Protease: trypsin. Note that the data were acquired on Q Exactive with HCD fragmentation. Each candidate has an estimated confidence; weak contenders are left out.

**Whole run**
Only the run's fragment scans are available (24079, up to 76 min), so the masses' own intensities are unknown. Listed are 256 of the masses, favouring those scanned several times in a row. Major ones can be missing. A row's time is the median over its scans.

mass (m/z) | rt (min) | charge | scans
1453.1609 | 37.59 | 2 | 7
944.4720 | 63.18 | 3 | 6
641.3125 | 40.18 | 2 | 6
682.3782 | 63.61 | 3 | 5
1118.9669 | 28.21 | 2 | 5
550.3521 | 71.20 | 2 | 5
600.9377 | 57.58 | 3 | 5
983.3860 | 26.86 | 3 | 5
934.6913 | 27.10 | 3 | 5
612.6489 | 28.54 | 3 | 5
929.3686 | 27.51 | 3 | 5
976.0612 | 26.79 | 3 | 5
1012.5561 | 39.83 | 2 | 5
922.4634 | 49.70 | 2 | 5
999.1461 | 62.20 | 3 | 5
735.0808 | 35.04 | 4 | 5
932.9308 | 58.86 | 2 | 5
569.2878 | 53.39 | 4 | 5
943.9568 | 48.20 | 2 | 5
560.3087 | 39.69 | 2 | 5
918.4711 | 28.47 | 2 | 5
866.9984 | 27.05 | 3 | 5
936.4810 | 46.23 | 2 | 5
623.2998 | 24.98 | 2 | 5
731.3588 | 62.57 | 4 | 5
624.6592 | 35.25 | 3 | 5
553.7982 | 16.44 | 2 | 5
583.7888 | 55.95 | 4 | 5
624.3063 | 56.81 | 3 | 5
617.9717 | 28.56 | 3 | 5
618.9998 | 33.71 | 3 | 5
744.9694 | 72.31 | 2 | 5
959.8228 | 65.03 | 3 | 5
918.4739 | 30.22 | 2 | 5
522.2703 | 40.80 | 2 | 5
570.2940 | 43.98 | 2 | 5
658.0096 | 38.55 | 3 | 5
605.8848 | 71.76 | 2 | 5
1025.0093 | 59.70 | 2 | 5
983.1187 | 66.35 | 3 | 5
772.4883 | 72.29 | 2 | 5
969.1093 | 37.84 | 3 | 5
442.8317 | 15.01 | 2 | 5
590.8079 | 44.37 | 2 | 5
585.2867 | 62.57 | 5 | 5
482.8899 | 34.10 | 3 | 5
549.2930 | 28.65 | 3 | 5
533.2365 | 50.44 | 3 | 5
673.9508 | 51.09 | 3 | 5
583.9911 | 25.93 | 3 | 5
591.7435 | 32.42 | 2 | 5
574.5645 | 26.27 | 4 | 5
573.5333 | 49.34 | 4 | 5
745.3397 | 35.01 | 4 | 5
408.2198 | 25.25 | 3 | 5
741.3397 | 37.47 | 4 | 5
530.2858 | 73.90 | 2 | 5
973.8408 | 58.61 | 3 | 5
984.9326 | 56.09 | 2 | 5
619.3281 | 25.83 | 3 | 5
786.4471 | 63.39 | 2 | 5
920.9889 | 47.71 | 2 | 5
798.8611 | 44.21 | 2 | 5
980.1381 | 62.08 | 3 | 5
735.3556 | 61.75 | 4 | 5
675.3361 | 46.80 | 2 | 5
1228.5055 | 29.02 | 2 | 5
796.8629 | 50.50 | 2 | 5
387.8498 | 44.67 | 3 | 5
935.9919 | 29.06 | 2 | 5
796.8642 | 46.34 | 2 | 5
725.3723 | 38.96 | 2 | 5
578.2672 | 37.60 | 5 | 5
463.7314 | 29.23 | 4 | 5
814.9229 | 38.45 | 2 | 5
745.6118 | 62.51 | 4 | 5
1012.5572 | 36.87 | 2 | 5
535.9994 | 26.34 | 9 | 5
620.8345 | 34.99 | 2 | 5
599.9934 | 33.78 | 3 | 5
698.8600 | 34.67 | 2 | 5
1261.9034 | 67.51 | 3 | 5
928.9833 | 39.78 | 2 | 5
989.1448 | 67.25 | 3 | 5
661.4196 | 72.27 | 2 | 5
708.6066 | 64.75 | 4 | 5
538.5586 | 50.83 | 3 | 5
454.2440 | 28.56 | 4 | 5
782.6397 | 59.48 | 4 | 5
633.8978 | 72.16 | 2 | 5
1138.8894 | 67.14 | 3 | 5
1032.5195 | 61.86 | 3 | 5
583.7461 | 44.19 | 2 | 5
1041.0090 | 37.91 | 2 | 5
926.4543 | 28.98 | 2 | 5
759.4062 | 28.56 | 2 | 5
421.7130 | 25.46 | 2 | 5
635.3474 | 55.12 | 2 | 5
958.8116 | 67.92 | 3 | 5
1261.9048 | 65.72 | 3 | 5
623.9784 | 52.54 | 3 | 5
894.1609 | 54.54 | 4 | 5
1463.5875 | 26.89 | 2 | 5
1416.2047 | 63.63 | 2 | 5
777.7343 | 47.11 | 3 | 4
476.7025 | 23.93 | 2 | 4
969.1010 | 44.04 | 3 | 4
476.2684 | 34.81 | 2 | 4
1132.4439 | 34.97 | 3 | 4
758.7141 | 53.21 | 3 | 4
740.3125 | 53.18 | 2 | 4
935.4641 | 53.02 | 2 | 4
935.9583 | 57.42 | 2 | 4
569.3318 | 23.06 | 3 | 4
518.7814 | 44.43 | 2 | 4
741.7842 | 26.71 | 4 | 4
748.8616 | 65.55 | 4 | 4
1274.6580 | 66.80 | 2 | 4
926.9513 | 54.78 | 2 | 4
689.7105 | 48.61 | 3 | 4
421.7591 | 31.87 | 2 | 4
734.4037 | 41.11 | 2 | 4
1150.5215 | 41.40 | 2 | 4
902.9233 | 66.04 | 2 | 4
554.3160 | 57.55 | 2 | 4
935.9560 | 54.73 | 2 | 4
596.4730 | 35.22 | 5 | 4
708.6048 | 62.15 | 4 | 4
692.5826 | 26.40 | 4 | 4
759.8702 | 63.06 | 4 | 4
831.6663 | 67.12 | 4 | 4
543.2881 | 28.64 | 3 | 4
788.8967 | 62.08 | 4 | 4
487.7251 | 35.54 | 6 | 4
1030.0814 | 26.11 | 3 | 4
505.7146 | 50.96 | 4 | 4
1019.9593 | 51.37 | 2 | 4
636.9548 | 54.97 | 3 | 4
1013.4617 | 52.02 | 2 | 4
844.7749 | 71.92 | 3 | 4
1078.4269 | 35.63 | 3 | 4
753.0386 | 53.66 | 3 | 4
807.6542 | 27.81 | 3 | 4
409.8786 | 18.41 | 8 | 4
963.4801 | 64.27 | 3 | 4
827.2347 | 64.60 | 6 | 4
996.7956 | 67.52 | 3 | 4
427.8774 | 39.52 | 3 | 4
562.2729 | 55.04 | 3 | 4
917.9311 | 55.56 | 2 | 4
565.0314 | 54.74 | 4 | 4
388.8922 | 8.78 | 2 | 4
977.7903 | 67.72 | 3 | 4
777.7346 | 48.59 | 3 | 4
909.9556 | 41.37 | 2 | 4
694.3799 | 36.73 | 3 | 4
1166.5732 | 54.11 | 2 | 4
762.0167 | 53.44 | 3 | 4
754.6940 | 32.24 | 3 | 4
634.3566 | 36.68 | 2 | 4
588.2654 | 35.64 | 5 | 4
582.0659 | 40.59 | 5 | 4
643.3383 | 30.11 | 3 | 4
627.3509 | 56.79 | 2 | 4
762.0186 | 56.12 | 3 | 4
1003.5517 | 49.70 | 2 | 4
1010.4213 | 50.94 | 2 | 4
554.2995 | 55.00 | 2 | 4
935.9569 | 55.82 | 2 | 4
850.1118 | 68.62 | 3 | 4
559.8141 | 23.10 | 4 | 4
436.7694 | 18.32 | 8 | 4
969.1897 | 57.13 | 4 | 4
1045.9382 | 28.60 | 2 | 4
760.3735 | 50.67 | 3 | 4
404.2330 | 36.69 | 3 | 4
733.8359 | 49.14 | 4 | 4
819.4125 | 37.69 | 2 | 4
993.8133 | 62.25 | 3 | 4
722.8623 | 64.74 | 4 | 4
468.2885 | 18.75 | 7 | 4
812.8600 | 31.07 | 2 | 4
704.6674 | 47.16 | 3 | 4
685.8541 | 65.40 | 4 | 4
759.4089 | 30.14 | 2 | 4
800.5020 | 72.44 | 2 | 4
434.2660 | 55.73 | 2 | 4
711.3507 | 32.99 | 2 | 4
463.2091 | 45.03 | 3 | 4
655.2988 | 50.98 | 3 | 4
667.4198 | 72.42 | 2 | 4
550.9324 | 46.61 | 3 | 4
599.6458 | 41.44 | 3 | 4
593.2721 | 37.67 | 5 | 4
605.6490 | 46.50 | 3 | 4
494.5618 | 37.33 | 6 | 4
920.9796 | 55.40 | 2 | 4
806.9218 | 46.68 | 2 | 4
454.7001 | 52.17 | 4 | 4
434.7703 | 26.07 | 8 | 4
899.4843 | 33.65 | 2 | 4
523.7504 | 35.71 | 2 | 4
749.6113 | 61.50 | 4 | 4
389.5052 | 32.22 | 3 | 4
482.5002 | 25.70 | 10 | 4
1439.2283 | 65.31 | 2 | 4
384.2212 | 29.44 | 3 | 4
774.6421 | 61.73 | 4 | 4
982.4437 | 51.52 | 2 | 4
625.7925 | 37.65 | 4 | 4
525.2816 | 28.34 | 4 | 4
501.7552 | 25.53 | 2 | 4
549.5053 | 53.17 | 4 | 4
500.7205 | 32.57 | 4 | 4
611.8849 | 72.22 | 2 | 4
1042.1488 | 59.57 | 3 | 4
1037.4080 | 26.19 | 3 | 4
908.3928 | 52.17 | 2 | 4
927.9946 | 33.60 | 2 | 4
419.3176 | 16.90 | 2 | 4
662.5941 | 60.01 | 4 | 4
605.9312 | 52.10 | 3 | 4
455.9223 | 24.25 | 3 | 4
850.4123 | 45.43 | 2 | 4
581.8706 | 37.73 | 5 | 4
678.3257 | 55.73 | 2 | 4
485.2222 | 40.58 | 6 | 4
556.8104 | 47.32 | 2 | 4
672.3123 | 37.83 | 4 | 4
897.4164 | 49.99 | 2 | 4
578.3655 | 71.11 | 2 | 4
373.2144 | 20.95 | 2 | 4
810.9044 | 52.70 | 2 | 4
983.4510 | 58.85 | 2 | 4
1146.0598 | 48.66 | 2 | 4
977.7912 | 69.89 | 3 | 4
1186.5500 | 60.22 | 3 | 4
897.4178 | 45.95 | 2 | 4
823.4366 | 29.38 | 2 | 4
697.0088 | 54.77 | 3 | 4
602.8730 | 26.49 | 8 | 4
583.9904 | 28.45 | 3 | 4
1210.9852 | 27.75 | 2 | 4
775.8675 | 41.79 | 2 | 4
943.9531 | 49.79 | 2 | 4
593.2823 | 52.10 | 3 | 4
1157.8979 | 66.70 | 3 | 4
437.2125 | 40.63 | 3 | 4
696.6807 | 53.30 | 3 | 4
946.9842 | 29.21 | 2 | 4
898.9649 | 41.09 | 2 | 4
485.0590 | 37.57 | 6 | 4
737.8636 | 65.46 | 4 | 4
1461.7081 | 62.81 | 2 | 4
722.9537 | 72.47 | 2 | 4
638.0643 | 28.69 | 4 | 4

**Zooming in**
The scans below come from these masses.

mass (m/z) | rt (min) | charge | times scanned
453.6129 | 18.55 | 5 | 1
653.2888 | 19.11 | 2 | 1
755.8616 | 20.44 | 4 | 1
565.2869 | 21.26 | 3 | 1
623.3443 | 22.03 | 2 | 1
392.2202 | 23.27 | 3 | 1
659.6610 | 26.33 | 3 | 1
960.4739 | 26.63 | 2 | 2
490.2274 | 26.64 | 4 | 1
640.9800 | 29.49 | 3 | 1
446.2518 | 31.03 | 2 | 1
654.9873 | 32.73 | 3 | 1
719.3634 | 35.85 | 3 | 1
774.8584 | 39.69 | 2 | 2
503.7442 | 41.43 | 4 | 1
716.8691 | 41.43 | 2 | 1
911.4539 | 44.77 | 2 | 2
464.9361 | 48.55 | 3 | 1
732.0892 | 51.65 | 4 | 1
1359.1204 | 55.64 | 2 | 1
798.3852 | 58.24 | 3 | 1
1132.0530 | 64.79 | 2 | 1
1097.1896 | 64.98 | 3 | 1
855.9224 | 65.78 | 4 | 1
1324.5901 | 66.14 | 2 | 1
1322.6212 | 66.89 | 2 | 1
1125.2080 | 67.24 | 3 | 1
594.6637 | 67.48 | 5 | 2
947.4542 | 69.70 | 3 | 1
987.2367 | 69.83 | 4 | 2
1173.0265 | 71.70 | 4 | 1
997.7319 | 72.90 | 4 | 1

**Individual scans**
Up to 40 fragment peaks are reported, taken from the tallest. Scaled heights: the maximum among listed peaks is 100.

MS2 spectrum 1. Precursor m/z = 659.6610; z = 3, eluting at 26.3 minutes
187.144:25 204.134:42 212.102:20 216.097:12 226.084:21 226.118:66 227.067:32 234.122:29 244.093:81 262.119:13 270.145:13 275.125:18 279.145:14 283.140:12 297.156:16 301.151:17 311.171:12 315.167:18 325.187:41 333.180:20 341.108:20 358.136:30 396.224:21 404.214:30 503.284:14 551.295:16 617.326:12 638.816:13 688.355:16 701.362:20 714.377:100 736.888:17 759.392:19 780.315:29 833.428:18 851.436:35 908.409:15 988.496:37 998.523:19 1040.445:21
Assignments:
ion	m/z
y1	204.134
int(PN)	212.102
a2	216.097
b2-H2O	226.084
b2-NH3	227.067
int(NF-CO)	234.122
b2	244.093
int(NF)	262.119
int(HH)	275.125
int(AGAT)	301.151
int(PNV)	311.171
y2-H2O	315.167
y2	333.180
b3-NH3	341.108
b3	358.136
y3	404.214
y4	503.284
y9^2	551.295
y5	617.326
y13^2	701.362
y6	714.377
y14^2	736.888
y7-H2O	833.428
y7	851.436
y8	988.496
Peptide: DQNFAGATAIHHPNVAEK(cam) (40%); else DQNFAGATAIHHPNVAE(cam)K (35%); else other (25%)
Too few site-determining ions to place the modification firmly.

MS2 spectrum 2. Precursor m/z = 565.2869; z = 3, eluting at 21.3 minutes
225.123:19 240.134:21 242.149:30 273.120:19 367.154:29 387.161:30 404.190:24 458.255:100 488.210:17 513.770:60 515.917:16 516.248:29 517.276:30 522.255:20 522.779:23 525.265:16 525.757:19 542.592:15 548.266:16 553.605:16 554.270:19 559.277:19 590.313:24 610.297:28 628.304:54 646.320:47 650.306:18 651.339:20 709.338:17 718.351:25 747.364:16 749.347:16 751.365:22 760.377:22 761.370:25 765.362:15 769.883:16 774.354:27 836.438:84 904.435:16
Assignments:
ion	m/z
b2-NH3	225.123
b2	242.149
y2-NH3	273.120
y3-NH3	387.161
y3	404.190
y7^2	458.255
y8-H2O^2	513.770
y4	517.276
y8^2	522.779
parent-H2O^3	559.277
y5-H2O	628.304
y5	646.320
b5	650.306
y10^2	651.339
y11-NH3^2	718.351
b12-H2O^2	751.365
b12^2	760.377
Peptide: LQEKEELRELNDR + a sodium ion in place of a proton (+21.982 Da) (site open) (90%)

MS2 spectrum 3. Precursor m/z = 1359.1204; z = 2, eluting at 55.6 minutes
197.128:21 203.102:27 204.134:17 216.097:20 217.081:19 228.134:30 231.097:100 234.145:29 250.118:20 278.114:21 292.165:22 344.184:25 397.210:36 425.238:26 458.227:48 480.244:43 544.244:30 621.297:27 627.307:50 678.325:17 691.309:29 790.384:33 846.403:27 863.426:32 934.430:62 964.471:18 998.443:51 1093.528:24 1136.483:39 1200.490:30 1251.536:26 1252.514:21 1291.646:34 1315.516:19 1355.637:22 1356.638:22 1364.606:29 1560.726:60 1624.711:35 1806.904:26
Assignments:
ion	m/z
int(PV)	197.128
a2	203.102
int(NT)	216.097
int(LN)	228.134
b2	231.097
y2	234.145
int(NY-CO)	250.118
int(NY)	278.114
int(YK)	292.165
b3	344.184
y3	397.210
int(PVLD)	425.238
b4	458.227
y4-CH4SO	480.244
y4	544.244
b5	621.297
y5	691.309
b7-NH3	846.403
b7	863.426
y8-CH4SO	934.430
b8	964.471
y8	998.443
b9	1093.528
y10-CH4SO	1136.483
y10	1200.490
y11	1315.516
y12-CH4SO	1364.606
y14-CH4SO	1560.726
y14	1624.711
Peptide: TELNYKNTEPVLDSDGSYFM(ox)YSK (99%)

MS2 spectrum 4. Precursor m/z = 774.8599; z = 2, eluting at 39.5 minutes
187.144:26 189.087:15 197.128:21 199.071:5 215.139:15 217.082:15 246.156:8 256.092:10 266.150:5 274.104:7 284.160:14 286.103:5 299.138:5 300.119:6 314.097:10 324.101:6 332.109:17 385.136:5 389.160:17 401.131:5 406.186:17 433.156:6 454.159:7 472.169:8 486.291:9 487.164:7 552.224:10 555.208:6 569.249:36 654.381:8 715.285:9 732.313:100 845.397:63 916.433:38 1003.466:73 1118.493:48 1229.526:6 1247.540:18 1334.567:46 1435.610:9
Assignments:
ion	m/z
a2	187.144
int(TS)	189.087
b2-H2O	197.128
int(SE-H2O)	199.071
b2	215.139
int(SE)	217.082
y2	246.156
int(DSA-H2O)	256.092
int(DSA)	274.104
b3-H2O	284.160
int(SED-H2O)	314.097
int(YC(cam))	324.101
int(SED)	332.109
y3-NH3	389.160
y3	406.186
int(TSED)	433.156
int(YYC(cam))	487.164
y4-NH3	552.224
y4	569.249
y5-NH3	715.285
y5	732.313
y6	845.397
y7	916.433
y8	1003.466
y9	1118.493
y10-H2O	1229.526
y10	1247.540
y11	1334.567
y12	1435.610
Peptide: LTSEDSAIYYC(cam)AR (85%); else LTSEDSALYYC(cam)AR (10%)
Mass alone cannot separate the I and L versions.

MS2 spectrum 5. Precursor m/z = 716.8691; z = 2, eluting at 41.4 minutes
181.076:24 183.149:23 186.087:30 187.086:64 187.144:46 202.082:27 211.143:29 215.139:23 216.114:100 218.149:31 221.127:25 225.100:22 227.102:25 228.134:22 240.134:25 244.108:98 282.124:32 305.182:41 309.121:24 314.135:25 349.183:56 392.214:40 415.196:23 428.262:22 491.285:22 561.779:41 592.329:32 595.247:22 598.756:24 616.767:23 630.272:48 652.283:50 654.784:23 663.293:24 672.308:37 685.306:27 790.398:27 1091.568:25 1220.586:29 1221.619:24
Assignments: none
Peptide: not identified

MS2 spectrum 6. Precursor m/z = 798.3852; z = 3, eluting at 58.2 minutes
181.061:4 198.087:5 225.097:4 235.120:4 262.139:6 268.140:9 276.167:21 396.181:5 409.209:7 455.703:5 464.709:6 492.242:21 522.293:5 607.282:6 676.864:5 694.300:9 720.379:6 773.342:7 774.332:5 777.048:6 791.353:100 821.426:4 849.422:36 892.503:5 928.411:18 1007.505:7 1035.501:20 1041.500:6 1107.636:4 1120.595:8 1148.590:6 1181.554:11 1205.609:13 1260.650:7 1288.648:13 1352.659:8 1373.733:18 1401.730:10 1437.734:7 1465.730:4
Assignments:
ion	m/z
int(HP)	235.120
b2	268.140
y2	276.167
y7^2	396.181
y8-H2O^2	455.703
y8^2	464.709
y4	492.242
y6	694.300
b7	720.379
y7-H2O	773.342
y7-NH3	774.332
parent-CH4SO^3	777.048
y7	791.353
a8	821.426
b8	849.422
y8	928.411
a9	1007.505
b9	1035.501
y9	1041.500
a10	1120.595
b10	1148.590
y11-CH4SO	1181.554
b11	1205.609
b12-CH4SO	1288.648
b13-CH4SO	1401.730
a13	1437.734
b13	1465.730
Peptide: (pyro)-QRPGQGLEWIGM(ox)IHPSDSETR (99%)

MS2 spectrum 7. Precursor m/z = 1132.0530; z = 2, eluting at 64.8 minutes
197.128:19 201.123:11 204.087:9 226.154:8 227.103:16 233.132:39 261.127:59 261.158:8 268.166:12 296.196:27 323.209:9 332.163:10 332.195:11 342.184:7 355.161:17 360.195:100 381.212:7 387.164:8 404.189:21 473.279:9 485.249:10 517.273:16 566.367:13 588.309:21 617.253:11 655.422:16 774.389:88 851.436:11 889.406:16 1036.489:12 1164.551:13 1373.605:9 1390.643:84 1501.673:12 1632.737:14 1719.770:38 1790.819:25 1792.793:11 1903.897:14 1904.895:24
Assignments:
ion	m/z
b2-CH4SO	197.128
int(PE)	227.103
a2	233.132
b2	261.127
b3-CH4SO	296.196
b3-H2O	342.184
int(QPE)	355.161
b3	360.195
y3-NH3	387.164
y3	404.189
b4	473.279
int(WAIN)	485.249
y4	517.273
y5	588.309
int(PEQFD)	617.253
y6	774.389
y7	889.406
y8	1036.489
y9	1164.551
y11-NH3	1373.605
y11	1390.643
y12-NH3	1501.673
y13	1632.737
y14	1719.770
y15	1790.819
y16	1903.897
y16+i	1904.895
Peptide: M(ox)LVLASNQPEQFDWAINDR (99%)

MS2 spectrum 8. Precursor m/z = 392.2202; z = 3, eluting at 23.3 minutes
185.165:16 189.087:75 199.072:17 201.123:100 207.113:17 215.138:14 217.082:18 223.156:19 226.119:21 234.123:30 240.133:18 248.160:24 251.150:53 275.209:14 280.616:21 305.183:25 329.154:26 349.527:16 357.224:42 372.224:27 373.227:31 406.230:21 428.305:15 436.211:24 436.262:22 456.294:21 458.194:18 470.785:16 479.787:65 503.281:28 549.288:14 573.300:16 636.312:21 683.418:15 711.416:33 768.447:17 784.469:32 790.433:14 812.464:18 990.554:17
Assignments:
ion	m/z
a2	189.087
b2-H2O	199.072
b2	217.082
y2	248.160
y3	305.183
int(SLR)	357.224
y4	406.230
int(SLRV)	456.294
y9-H2O^2	470.785
y9^2	479.787
y5	503.281
b5	573.300
Peptide: DTSLRVPTGTK (99%)

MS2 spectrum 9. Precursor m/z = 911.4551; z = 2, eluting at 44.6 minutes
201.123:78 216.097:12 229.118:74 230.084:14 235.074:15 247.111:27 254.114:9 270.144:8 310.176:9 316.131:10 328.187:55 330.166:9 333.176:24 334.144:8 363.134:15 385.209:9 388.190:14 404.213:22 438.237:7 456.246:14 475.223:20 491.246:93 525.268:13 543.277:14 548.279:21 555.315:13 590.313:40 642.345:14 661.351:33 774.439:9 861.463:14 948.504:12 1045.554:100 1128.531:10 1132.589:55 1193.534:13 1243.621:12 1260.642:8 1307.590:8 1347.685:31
Assignments:
ion	m/z
a2	201.123
int(SQ)	216.097
b2	229.118
int(M(ox)S)	235.074
int(VM(ox))	247.111
b3-H2O	310.176
int(VM(ox)S-H2O)	316.131
b3	328.187
y3	333.176
int(VM(ox)S)	334.144
int(M(ox)SQ)	363.134
int(PSSL)	385.209
y4	404.213
int(PSSLA)	456.246
b4	475.223
y5	491.246
int(PSSLAV)	555.315
y6	590.313
y7	661.351
y8	774.439
y9	861.463
y10	948.504
y11	1045.554
y12	1132.589
y13-NH3	1243.621
y13	1260.642
y14	1347.685
Peptide: DIVM(ox)SQSPSSLAVSAGEK (99%)

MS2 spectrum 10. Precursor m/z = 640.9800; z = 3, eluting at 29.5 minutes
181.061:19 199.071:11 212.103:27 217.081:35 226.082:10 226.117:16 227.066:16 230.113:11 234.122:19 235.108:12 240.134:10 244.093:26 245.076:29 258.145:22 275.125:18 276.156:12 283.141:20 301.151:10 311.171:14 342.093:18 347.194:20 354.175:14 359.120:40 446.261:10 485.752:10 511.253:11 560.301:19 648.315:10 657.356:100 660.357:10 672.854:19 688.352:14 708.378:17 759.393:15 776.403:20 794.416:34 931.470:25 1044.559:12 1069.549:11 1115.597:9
Assignments:
ion	m/z
int(PN)	212.103
b2-H2O	226.082
b2-NH3	227.066
int(GAT)	230.113
b2	244.093
y2-H2O	258.145
int(HH)	275.125
y2	276.156
int(AGAT)	301.151
int(PNV)	311.171
b3-NH3	342.093
y3	347.194
b3	359.120
y4	446.261
int(PNVAE)	511.253
y5	560.301
y6	657.356
y13^2	672.854
y14^2	708.378
y7-H2O	776.403
y7	794.416
y8	931.470
y9	1044.559
y10	1115.597
Peptide: DQN(deam)FAGATAIHHPNVAEK (95%)

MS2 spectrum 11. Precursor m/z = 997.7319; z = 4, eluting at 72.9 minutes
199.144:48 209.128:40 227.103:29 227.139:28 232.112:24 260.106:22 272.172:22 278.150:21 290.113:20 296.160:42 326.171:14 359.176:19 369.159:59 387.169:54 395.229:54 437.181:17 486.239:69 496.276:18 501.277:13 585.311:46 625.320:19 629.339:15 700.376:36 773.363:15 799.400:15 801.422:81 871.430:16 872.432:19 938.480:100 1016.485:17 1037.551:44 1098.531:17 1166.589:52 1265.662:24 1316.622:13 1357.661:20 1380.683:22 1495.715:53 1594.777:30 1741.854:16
Assignments: none
Peptide: unknown

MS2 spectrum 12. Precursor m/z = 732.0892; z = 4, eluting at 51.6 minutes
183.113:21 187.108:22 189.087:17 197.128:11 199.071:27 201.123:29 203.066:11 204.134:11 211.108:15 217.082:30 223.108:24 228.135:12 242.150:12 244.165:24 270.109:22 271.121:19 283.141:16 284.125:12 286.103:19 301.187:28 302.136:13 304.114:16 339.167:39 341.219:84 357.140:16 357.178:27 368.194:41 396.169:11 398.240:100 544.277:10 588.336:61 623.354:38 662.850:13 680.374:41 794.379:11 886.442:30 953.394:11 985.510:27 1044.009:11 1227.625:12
Assignments:
ion	m/z
y1-NH3	187.108
y1	204.134
b3-H2O	270.109
int(PGQ)	283.141
int(SVD-H2O)	284.125
int(SES-H2O)	286.103
y2	301.187
int(SVD)	302.136
int(SES)	304.114
b4-H2O	357.140
y3	398.240
y6	680.374
y17^2	1044.009
Peptide: ASESVDSYGNSFMHWYQQKPGQPPK(cam) (30%); else other (70%)

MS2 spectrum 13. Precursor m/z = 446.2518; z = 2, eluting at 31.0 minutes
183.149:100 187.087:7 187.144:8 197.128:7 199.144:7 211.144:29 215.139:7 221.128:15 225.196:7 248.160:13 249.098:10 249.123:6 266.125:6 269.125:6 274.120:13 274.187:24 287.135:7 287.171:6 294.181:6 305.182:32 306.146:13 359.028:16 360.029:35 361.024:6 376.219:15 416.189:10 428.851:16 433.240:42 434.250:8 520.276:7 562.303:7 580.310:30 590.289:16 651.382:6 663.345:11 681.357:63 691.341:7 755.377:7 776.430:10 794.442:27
Assignments:
ion	m/z
a2	183.149
int(LT-CO)	187.144
int(LT-H2O)	197.128
b2	211.144
int(LT)	215.139
int(TF-CO)	221.128
y2	248.160
int(TF)	249.123
int(GAGT)	287.135
y3-H2O	287.171
b3-H2O	294.181
y3	305.182
int(TFG)	306.146
y4	376.219
y5	433.240
y6-H2O	562.303
y6	580.310
y7-H2O	663.345
y7	681.357
y8-H2O	776.430
y8	794.442
Peptide: PLTFGAGTK (99%)

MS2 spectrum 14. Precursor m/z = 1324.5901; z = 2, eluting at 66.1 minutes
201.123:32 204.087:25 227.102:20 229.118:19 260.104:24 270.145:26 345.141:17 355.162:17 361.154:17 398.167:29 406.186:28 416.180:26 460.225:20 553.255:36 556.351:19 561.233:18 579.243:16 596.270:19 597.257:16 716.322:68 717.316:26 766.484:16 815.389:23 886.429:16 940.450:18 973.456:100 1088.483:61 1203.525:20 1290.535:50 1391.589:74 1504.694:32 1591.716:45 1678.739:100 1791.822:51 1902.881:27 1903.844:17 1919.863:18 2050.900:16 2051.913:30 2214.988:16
Assignments:
ion	m/z
int(LS)	201.123
b4-H2O	345.141
y3	406.186
b5-H2O	416.180
int(MQLS)	460.225
y4	553.255
b6-H2O	579.243
b6	597.257
y5	716.322
y6	815.389
y7	886.429
y8	973.456
y9	1088.483
y10	1203.525
y11	1290.535
y12	1391.589
y13	1504.694
y14	1591.716
y15	1678.739
y16	1791.822
y17-NH3	1902.881
y17	1919.863
y18	2050.900
y18+i	2051.913
Peptide: SSSTAYMQLSSLTSDDSAVYFC(cam)AR selected as M+1 (90%)

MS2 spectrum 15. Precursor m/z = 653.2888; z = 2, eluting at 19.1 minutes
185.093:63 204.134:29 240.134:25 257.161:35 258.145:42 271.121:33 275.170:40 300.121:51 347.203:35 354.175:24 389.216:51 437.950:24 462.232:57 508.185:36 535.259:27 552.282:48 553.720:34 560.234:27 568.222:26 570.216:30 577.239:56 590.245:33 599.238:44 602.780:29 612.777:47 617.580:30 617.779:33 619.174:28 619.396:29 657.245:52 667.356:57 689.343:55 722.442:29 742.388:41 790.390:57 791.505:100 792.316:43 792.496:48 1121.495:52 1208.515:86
Assignments:
ion	m/z
b2	185.093
y2-H2O	257.161
y2-NH3	258.145
y2	275.170
b3	300.121
y3	389.216
y4-NH3	535.259
y4	552.282
b6-H2O	599.238
y5	689.343
y6	790.390
y9	1121.495
y10	1208.515
Peptide: PSDSETHYNQK (99%)

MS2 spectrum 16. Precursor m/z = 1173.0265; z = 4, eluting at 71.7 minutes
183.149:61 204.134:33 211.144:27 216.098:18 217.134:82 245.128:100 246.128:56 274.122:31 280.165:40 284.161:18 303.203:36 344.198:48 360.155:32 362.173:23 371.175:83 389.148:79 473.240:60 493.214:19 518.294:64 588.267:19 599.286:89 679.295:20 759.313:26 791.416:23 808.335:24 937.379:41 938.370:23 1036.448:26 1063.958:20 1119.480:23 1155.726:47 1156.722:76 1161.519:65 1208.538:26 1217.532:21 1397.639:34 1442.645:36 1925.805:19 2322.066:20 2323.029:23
Assignments:
ion	m/z
y2	204.134
int(PVS)	284.161
y3	303.203
int(PFV)	344.198
int(DPF)	360.155
b3	362.173
int(C(cam)PI)	371.175
int(C(cam)LD)	389.148
int(LDPF)	473.240
b4	493.214
y5	518.294
int(PIC(cam)LD)	599.286
b5	679.295
y7	791.416
b6	808.335
b7	937.379
b8	1036.448
b9-H2O	1119.480
y20^2	1161.519
y10	1208.538
y21-NH3^2	1217.532
y24^2	1397.639
y12	1442.645
y16	1925.805
Peptide: LTM(ox)MWEEVTC(cam)PIC(cam)LDPFVEPVSIEC(cam)GHSFC(cam)QEC(cam)ISQVGK (75%); else LTMM(ox)WEEVTC(cam)PIC(cam)LDPFVEPVSIEC(cam)GHSFC(cam)QEC(cam)ISQVGK (15%)
Too few site-determining ions to place the modification firmly.

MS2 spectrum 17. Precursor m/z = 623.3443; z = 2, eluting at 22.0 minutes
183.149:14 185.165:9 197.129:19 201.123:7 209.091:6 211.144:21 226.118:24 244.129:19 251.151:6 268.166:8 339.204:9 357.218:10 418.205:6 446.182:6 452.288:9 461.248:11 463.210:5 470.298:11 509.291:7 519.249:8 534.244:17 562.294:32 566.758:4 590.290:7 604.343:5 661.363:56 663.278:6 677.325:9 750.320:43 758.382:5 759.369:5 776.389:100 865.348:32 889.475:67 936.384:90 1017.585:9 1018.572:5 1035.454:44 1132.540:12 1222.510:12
Assignments:
ion	m/z
a2	201.123
int(DK)	244.129
b3-H2O	339.204
b3	357.218
b4-H2O	452.288
y4	461.248
b4	470.298
y9^2	509.291
y5	562.294
y6	661.363
y7-H2O	758.382
y7-NH3	759.369
y7	776.389
y8	889.475
Peptide: IDKLDVTSQAR (99%)
Looks chimeric with: VLGQLHGGPSSC(cam)SATGADR (3+, m/z 623.97): y4 418.205, y6 590.290, y7 677.325, y13 1222.510

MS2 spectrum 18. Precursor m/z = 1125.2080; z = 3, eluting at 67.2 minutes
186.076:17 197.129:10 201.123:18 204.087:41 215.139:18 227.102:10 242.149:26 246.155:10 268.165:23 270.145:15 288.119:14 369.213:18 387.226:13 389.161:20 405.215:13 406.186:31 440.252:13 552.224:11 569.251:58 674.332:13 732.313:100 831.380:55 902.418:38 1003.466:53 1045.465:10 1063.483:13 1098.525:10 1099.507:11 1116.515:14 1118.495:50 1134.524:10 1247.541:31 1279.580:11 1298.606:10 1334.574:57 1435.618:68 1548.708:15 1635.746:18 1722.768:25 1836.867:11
Assignments:
ion	m/z
int(TI-H2O)	197.129
int(LS)	201.123
int(TI)	215.139
int(LQ)	242.149
y2	246.155
b3-H2O	268.165
int(TAD)	288.119
b4-H2O	369.213
b4	387.226
y3-NH3	389.161
int(YLQ)	405.215
y3	406.186
b5-H2O	440.252
y4-NH3	552.224
y4	569.251
b7	674.332
y5	732.313
y6	831.380
y7	902.418
y8	1003.466
b11-H2O	1045.465
b11	1063.483
b12-H2O	1116.515
y9	1118.495
b12	1134.524
y10	1247.541
b13-H2O	1279.580
y23-NH3^2	1298.606
y11	1334.574
y12	1435.618
y13	1548.708
y14	1635.746
y15	1722.768
Peptide: ATITADTSSNTAYLQLSSLTSEDTAVYYC(cam)AR (90%)

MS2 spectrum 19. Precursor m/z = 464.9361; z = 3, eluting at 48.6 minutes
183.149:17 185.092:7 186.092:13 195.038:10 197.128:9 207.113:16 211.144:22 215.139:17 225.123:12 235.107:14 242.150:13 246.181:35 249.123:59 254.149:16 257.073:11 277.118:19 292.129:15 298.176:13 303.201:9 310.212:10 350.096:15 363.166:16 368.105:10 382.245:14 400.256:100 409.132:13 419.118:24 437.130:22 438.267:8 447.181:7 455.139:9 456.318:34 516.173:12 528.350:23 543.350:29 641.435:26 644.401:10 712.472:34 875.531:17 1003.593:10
Assignments:
ion	m/z
int(AY-CO)	207.113
int(AY)	235.107
int(LGA)	242.150
y2	246.181
a2	249.123
int(PGV)	254.149
b2	277.118
int(GAY)	292.129
y3	303.201
int(GAYA)	363.166
y4-H2O	382.245
y4	400.256
y8^2	438.267
y5	528.350
y6	641.435
y7	712.472
y8	875.531
y10	1003.593
Peptide: FELGAYALKPGVK (99%)

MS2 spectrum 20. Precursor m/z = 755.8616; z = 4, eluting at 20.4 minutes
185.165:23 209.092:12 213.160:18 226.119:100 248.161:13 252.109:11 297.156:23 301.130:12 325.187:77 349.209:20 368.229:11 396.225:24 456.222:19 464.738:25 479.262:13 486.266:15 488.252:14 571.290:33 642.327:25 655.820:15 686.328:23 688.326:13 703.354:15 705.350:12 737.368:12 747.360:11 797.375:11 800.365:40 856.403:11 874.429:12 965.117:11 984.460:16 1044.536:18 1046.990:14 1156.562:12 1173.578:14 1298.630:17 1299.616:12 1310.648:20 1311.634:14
Assignments:
ion	m/z
b2-NH3	226.119
y2	248.161
int(HN)	252.109
int(NW)	301.130
y3	349.209
b7-NH3^2	456.222
b7^2	464.738
y4	486.266
y11^2	655.820
y12^2	705.350
y6	737.368
y7-H2O	856.403
y7	874.429
y9	1044.536
y18^2	1046.990
y10-NH3	1156.562
y10	1173.578
y11	1310.648
Peptide: KNWVER(cit)NSYSC(cam)SVVHEGLHNHHTTK (20%); else KNWVERN(deam)SYSC(cam)SVVHEGLHNHHTTK (15%); else other (65%)
Too few site-determining ions to place the modification firmly.

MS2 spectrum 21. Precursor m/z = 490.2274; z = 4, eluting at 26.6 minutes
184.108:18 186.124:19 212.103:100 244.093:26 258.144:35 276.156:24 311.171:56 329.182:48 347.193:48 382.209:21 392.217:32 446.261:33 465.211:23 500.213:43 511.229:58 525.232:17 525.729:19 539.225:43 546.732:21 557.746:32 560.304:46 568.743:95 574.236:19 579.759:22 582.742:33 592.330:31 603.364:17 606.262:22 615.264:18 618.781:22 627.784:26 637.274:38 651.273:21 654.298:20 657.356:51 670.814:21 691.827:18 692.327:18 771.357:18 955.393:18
Assignments: none
Peptide: no confident match

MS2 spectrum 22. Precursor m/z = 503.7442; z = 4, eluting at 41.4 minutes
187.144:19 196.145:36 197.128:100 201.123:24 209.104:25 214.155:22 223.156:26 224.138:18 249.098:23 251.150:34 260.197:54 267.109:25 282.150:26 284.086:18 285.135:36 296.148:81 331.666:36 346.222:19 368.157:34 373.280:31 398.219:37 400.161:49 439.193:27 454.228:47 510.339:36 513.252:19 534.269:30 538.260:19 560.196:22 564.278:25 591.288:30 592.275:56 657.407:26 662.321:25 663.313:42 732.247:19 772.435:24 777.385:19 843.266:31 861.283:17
Assignments:
ion	m/z
y3^2	187.144
int(HA)	209.104
a2	214.155
int(HI-CO)	223.156
b2-H2O	224.138
int(EH-H2O)	249.098
int(HI)	251.150
y2	260.197
int(EH)	267.109
int(FH)	285.135
b5-H2O^2	296.148
b6-H2O^2	331.666
int(TEH)	368.157
y3	373.280
int(FHI)	398.219
int(DFH)	400.161
int(TEHA)	439.193
b4-H2O	454.228
y4	510.339
b5-H2O	591.288
b5-NH3	592.275
y5	657.407
b6-H2O	662.321
b6-NH3	663.313
y6	772.435
Peptide: QLTEHAVEGDC(cam)DFHILK (90%)

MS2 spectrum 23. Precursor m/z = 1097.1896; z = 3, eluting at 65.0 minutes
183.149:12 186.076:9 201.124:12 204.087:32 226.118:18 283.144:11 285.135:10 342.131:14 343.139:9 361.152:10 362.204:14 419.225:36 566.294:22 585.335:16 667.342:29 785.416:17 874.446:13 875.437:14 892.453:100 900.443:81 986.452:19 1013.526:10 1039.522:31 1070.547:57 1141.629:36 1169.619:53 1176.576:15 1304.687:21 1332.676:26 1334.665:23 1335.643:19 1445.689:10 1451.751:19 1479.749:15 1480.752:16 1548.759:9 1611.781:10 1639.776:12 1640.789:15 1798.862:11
Assignments:
ion	m/z
b2	201.124
y4	362.204
y5	419.225
y6	566.294
y7	667.342
Peptide: ISRMEAEDLGIYFC(cam)SQTTHVPWTFGGGTK selected as M+1 (60%); else other (40%)

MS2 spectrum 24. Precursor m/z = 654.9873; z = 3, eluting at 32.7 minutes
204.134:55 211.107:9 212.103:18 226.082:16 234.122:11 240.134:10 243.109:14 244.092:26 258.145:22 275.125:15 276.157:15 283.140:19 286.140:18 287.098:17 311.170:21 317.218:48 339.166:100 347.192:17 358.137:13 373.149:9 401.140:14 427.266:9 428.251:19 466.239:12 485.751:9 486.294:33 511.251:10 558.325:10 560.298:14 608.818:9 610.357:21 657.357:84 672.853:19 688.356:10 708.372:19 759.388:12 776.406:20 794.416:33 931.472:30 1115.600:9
Relative to scan 10, this peptide measures about 42.02 Da heavier. Recurring here: scan 10's y3, y5, y6, y7, y8, y10, y13^2 and y14^2. Shifted by that mass: scan 10's b3 to 401.140.
Assignments:
ion	m/z
int(PN)	212.103
int(QN)	243.109
y2-H2O	258.145
int(HH)	275.125
y2	276.157
b2	287.098
int(PNV)	311.170
y3	347.192
a3	373.149
b3	401.140
y4-H2O	428.251
y8^2	466.239
int(PNVAE)	511.251
y5	560.298
y11^2	608.818
y6	657.357
y13^2	672.853
y14^2	708.372
y7-H2O	776.406
y7	794.416
y8	931.472
y10	1115.600
Peptide: (carb)-DQNFAGATAIHHPNVAEK (85%); else other (15%)

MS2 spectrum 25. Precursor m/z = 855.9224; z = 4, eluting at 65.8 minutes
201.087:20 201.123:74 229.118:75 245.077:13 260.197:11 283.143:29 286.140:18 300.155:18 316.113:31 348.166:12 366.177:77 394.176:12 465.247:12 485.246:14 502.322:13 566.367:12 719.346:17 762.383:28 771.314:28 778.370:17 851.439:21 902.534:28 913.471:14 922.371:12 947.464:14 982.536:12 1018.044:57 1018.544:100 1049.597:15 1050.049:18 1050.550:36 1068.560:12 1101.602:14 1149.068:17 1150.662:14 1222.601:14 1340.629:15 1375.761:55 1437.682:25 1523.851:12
Assignments:
ion	m/z
a2	201.123
b2	229.118
y2	260.197
int(DLG)	286.140
b3	300.155
int(AED)	316.113
y4	502.322
y9	902.534
y10	1049.597
y21^2	1222.601
Peptide: VEAEDLGVYYC(cam)FQASHFPRTFGGGTKLEIK selected as M+1 (80%); else VEAEDLGVYYC(cam)FQ(deam)ASHFPRTFGGGTKLEIK (10%)
Deamidation and a 13C precursor both add about 1 Da.

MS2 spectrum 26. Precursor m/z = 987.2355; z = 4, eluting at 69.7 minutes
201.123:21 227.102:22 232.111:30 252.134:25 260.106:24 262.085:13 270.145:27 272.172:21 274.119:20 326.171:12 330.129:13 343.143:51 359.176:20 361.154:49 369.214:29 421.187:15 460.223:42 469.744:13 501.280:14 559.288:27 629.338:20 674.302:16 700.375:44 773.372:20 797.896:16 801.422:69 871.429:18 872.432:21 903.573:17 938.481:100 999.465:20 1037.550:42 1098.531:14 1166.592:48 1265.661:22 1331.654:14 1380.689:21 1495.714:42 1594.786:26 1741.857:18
Assignments:
ion	m/z
b2	201.123
int(PE)	227.102
int(C(cam)V-CO)	232.111
int(C(cam)V)	260.106
int(TC(cam))	262.085
y2	272.172
int(SW)	274.119
int(PEV)	326.171
int(VDD)	330.129
b3-H2O	343.143
int(C(cam)VV)	359.176
b3	361.154
int(FSW)	421.187
b4	460.223
y8^2	469.744
y4	501.280
b5	559.288
y5	629.338
y6	700.375
y14^2	797.896
y7	801.422
y15^2	871.429
y8	938.481
y17-NH3^2	999.465
y9	1037.550
y10	1166.592
y11	1265.661
b12	1331.654
y12	1380.689
y13	1495.714
y14	1594.786
y15	1741.857
Peptide: VTC(cam)VVVDISKDDPEVQFSWFVDDVEVHTAQTQPR (99%)

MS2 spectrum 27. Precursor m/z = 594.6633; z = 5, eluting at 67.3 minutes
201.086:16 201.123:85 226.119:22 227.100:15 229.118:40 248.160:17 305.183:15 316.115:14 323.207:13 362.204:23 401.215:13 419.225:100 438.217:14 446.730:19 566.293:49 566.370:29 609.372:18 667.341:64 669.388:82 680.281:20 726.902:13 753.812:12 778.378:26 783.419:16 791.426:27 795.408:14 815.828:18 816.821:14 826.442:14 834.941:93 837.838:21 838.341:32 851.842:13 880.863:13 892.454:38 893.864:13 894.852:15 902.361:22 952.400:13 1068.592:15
Assignments: none
Peptide: unknown

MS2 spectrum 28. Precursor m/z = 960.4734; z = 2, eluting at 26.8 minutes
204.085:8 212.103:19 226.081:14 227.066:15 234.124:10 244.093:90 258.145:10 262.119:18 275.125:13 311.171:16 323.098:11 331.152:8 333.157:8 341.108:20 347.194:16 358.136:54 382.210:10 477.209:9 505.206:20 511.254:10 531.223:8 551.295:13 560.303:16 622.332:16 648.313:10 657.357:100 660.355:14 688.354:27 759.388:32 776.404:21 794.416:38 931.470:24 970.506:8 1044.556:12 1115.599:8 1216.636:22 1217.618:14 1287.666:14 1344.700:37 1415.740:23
Against scan 10, the neutral mass is about 0.99 Da lighter. Recurring here: that scan's b2, y3, y5, y6, y7, y8, y9 and y10. Moved by the same mass: scan 10's b3 to 358.136.
Assignments:
ion	m/z
int(PN)	212.103
b2-H2O	226.081
b2-NH3	227.066
int(NF-CO)	234.124
b2	244.093
y2-H2O	258.145
int(NF)	262.119
int(HH)	275.125
int(PNV)	311.171
int(NFA)	333.157
b3-NH3	341.108
y3	347.194
b3	358.136
int(PNVA)	382.210
a4	477.209
b4	505.206
int(PNVAE)	511.254
y5	560.303
y6	657.357
y7-H2O	776.404
y7	794.416
y8	931.470
y9	1044.556
y10	1115.599
y11	1216.636
y13	1344.700
y14	1415.740
Peptide: DQNFAGATAIHHPNVAEK (99%)

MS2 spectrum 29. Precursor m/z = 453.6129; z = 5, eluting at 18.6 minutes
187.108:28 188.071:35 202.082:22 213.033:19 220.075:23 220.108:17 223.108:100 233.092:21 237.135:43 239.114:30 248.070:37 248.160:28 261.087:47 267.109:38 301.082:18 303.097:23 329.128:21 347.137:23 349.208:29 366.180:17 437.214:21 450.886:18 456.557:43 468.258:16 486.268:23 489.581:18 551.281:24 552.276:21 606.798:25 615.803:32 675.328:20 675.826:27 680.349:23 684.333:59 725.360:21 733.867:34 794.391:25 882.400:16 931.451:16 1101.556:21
Assignments:
ion	m/z
int(SV)	187.108
b2	202.082
int(SC(cam)-CO)	220.075
int(VH)	237.135
int(HT)	239.114
int(SC(cam))	248.070
y2	248.160
int(HE)	267.109
b3-H2O	347.137
y3	349.208
int(VHE)	366.180
int(HEGL)	437.214
y11^3	456.557
y4-H2O	468.258
y4	486.268
y12^3	489.581
y9^2	551.281
y10-H2O^2	606.798
y10^2	615.803
y11-H2O^2	675.328
y11-NH3^2	675.826
y5	680.349
y11^2	684.333
y12-NH3^2	725.360
y12^2	733.867
y6	794.391
y7	931.451
y9	1101.556
Peptide: NSYSC(cam)SVVHEGLHNH(cam)HTTK (70%); else other (30%)

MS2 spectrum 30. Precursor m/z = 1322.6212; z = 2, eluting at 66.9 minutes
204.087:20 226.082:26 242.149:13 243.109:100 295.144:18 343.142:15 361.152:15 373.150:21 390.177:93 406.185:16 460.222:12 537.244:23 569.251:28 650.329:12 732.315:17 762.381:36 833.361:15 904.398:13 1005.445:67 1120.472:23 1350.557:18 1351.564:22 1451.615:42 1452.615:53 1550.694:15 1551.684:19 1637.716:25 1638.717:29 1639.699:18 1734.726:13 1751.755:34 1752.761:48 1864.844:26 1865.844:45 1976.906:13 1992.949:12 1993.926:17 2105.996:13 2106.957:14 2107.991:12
Assignments:
ion	m/z
b2-NH3	226.082
b2	243.109
int(FF)	295.144
b3-NH3	373.150
b3	390.177
y3	406.185
b4	537.244
y4	569.251
b5	650.329
y5	732.315
y6	833.361
y7	904.398
y8	1005.445
y9	1120.472
y16	1865.844
y18	2107.991
Peptide: NQFFLEMNSLTAKDTATYYC(cam)AR (98%)

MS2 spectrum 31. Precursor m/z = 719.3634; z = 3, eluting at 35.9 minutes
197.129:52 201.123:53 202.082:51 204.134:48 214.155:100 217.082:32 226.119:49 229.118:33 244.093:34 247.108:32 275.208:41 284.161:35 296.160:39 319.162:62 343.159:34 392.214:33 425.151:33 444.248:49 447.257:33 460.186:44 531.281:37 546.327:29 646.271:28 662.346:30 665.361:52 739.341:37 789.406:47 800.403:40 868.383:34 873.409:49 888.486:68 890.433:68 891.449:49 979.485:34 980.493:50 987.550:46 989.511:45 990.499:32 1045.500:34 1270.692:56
Assignments:
ion	m/z
y2	204.134
a2	214.155
int(PSV)	284.161
b3-NH3	296.160
y3	319.162
y4	447.257
y5	546.327
b8-H2O	739.341
y7	789.406
b9-H2O	868.383
y8	888.486
y9	987.550
y12	1270.692
Peptide: QIAANSGDEPSVVVNEVKN(deam)GK (85%); else other (15%)

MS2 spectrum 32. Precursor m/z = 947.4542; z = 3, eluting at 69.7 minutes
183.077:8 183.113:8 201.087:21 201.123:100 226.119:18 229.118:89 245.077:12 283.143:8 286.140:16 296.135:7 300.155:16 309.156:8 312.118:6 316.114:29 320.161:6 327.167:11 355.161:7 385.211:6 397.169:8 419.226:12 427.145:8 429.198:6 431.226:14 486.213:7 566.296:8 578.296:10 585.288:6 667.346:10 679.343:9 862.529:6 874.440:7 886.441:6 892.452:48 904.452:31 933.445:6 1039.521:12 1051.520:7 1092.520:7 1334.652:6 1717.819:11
Assignments:
ion	m/z
int(EA-H2O)	183.077
int(EA)	201.087
a2	201.123
b2	229.118
int(ED)	245.077
int(DLG)	286.140
int(TH(cam))	296.135
b3	300.155
int(AED)	316.114
int(GVY)	320.161
int(DLGV)	385.211
y5	419.226
b4	429.198
y9^2	431.226
y6	566.296
y7	667.346
y20^2	1092.520
y16	1717.819
Peptide: VEAEDLGVYFC(cam)SQSTH(cam)VPPTFGGGTK (35%); else other (65%)

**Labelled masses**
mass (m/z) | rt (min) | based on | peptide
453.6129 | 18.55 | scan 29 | NSYSC(cam)SVVHEGLHNH(cam)HTTK (uncertain)
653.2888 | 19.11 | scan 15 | PSDSETHYNQK
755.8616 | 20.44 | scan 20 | KNWVER(cit)NSYSC(cam)SVVHEGLHNHHTTK (only a guess)
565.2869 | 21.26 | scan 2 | LQEKEELRELNDR and a sodium ion in place of a proton (+21.982 Da), position not fixed by the fragments
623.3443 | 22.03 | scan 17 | IDKLDVTSQAR
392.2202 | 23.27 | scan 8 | DTSLRVPTGTK
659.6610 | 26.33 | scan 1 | DQNFAGATAIHHPNVAEK(cam) (only a guess)
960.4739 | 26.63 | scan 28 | DQNFAGATAIHHPNVAEK
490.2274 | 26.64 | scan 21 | unlabelled
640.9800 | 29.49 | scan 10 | DQN(deam)FAGATAIHHPNVAEK
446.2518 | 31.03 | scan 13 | PLTFGAGTK
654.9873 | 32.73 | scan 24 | (carb)-DQNFAGATAIHHPNVAEK
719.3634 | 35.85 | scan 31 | QIAANSGDEPSVVVNEVKN(deam)GK
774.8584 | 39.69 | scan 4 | LTSEDSAIYYC(cam)AR
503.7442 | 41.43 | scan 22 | QLTEHAVEGDC(cam)DFHILK
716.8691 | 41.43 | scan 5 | unlabelled
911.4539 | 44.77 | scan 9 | DIVM(ox)SQSPSSLAVSAGEK
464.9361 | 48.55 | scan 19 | FELGAYALKPGVK
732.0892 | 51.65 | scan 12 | ASESVDSYGNSFMHWYQQKPGQPPK(cam) (only a guess)
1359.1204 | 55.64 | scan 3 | TELNYKNTEPVLDSDGSYFM(ox)YSK
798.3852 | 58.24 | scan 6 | (pyro)-QRPGQGLEWIGM(ox)IHPSDSETR
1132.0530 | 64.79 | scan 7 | M(ox)LVLASNQPEQFDWAINDR
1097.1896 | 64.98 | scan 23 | ISRMEAEDLGIYFC(cam)SQTTHVPWTFGGGTK selected as M+1 (uncertain)
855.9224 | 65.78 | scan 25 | VEAEDLGVYYC(cam)FQASHFPRTFGGGTKLEIK selected as M+1 (uncertain)
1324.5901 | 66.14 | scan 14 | SSSTAYMQLSSLTSDDSAVYFC(cam)AR selected as M+1
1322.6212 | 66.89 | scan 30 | NQFFLEMNSLTAKDTATYYC(cam)AR
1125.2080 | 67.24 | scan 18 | ATITADTSSNTAYLQLSSLTSEDTAVYYC(cam)AR
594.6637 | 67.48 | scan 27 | unlabelled
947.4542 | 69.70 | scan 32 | VEAEDLGVYFC(cam)SQSTH(cam)VPPTFGGGTK (only a guess)
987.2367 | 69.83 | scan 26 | VTC(cam)VVVDISKDDPEVQFSWFVDDVEVHTAQTQPR
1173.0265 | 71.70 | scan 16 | LTM(ox)MWEEVTC(cam)PIC(cam)LDPFVEPVSIEC(cam)GHSFC(cam)QEC(cam)ISQVGK (site uncertain)
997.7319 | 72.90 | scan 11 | unlabelled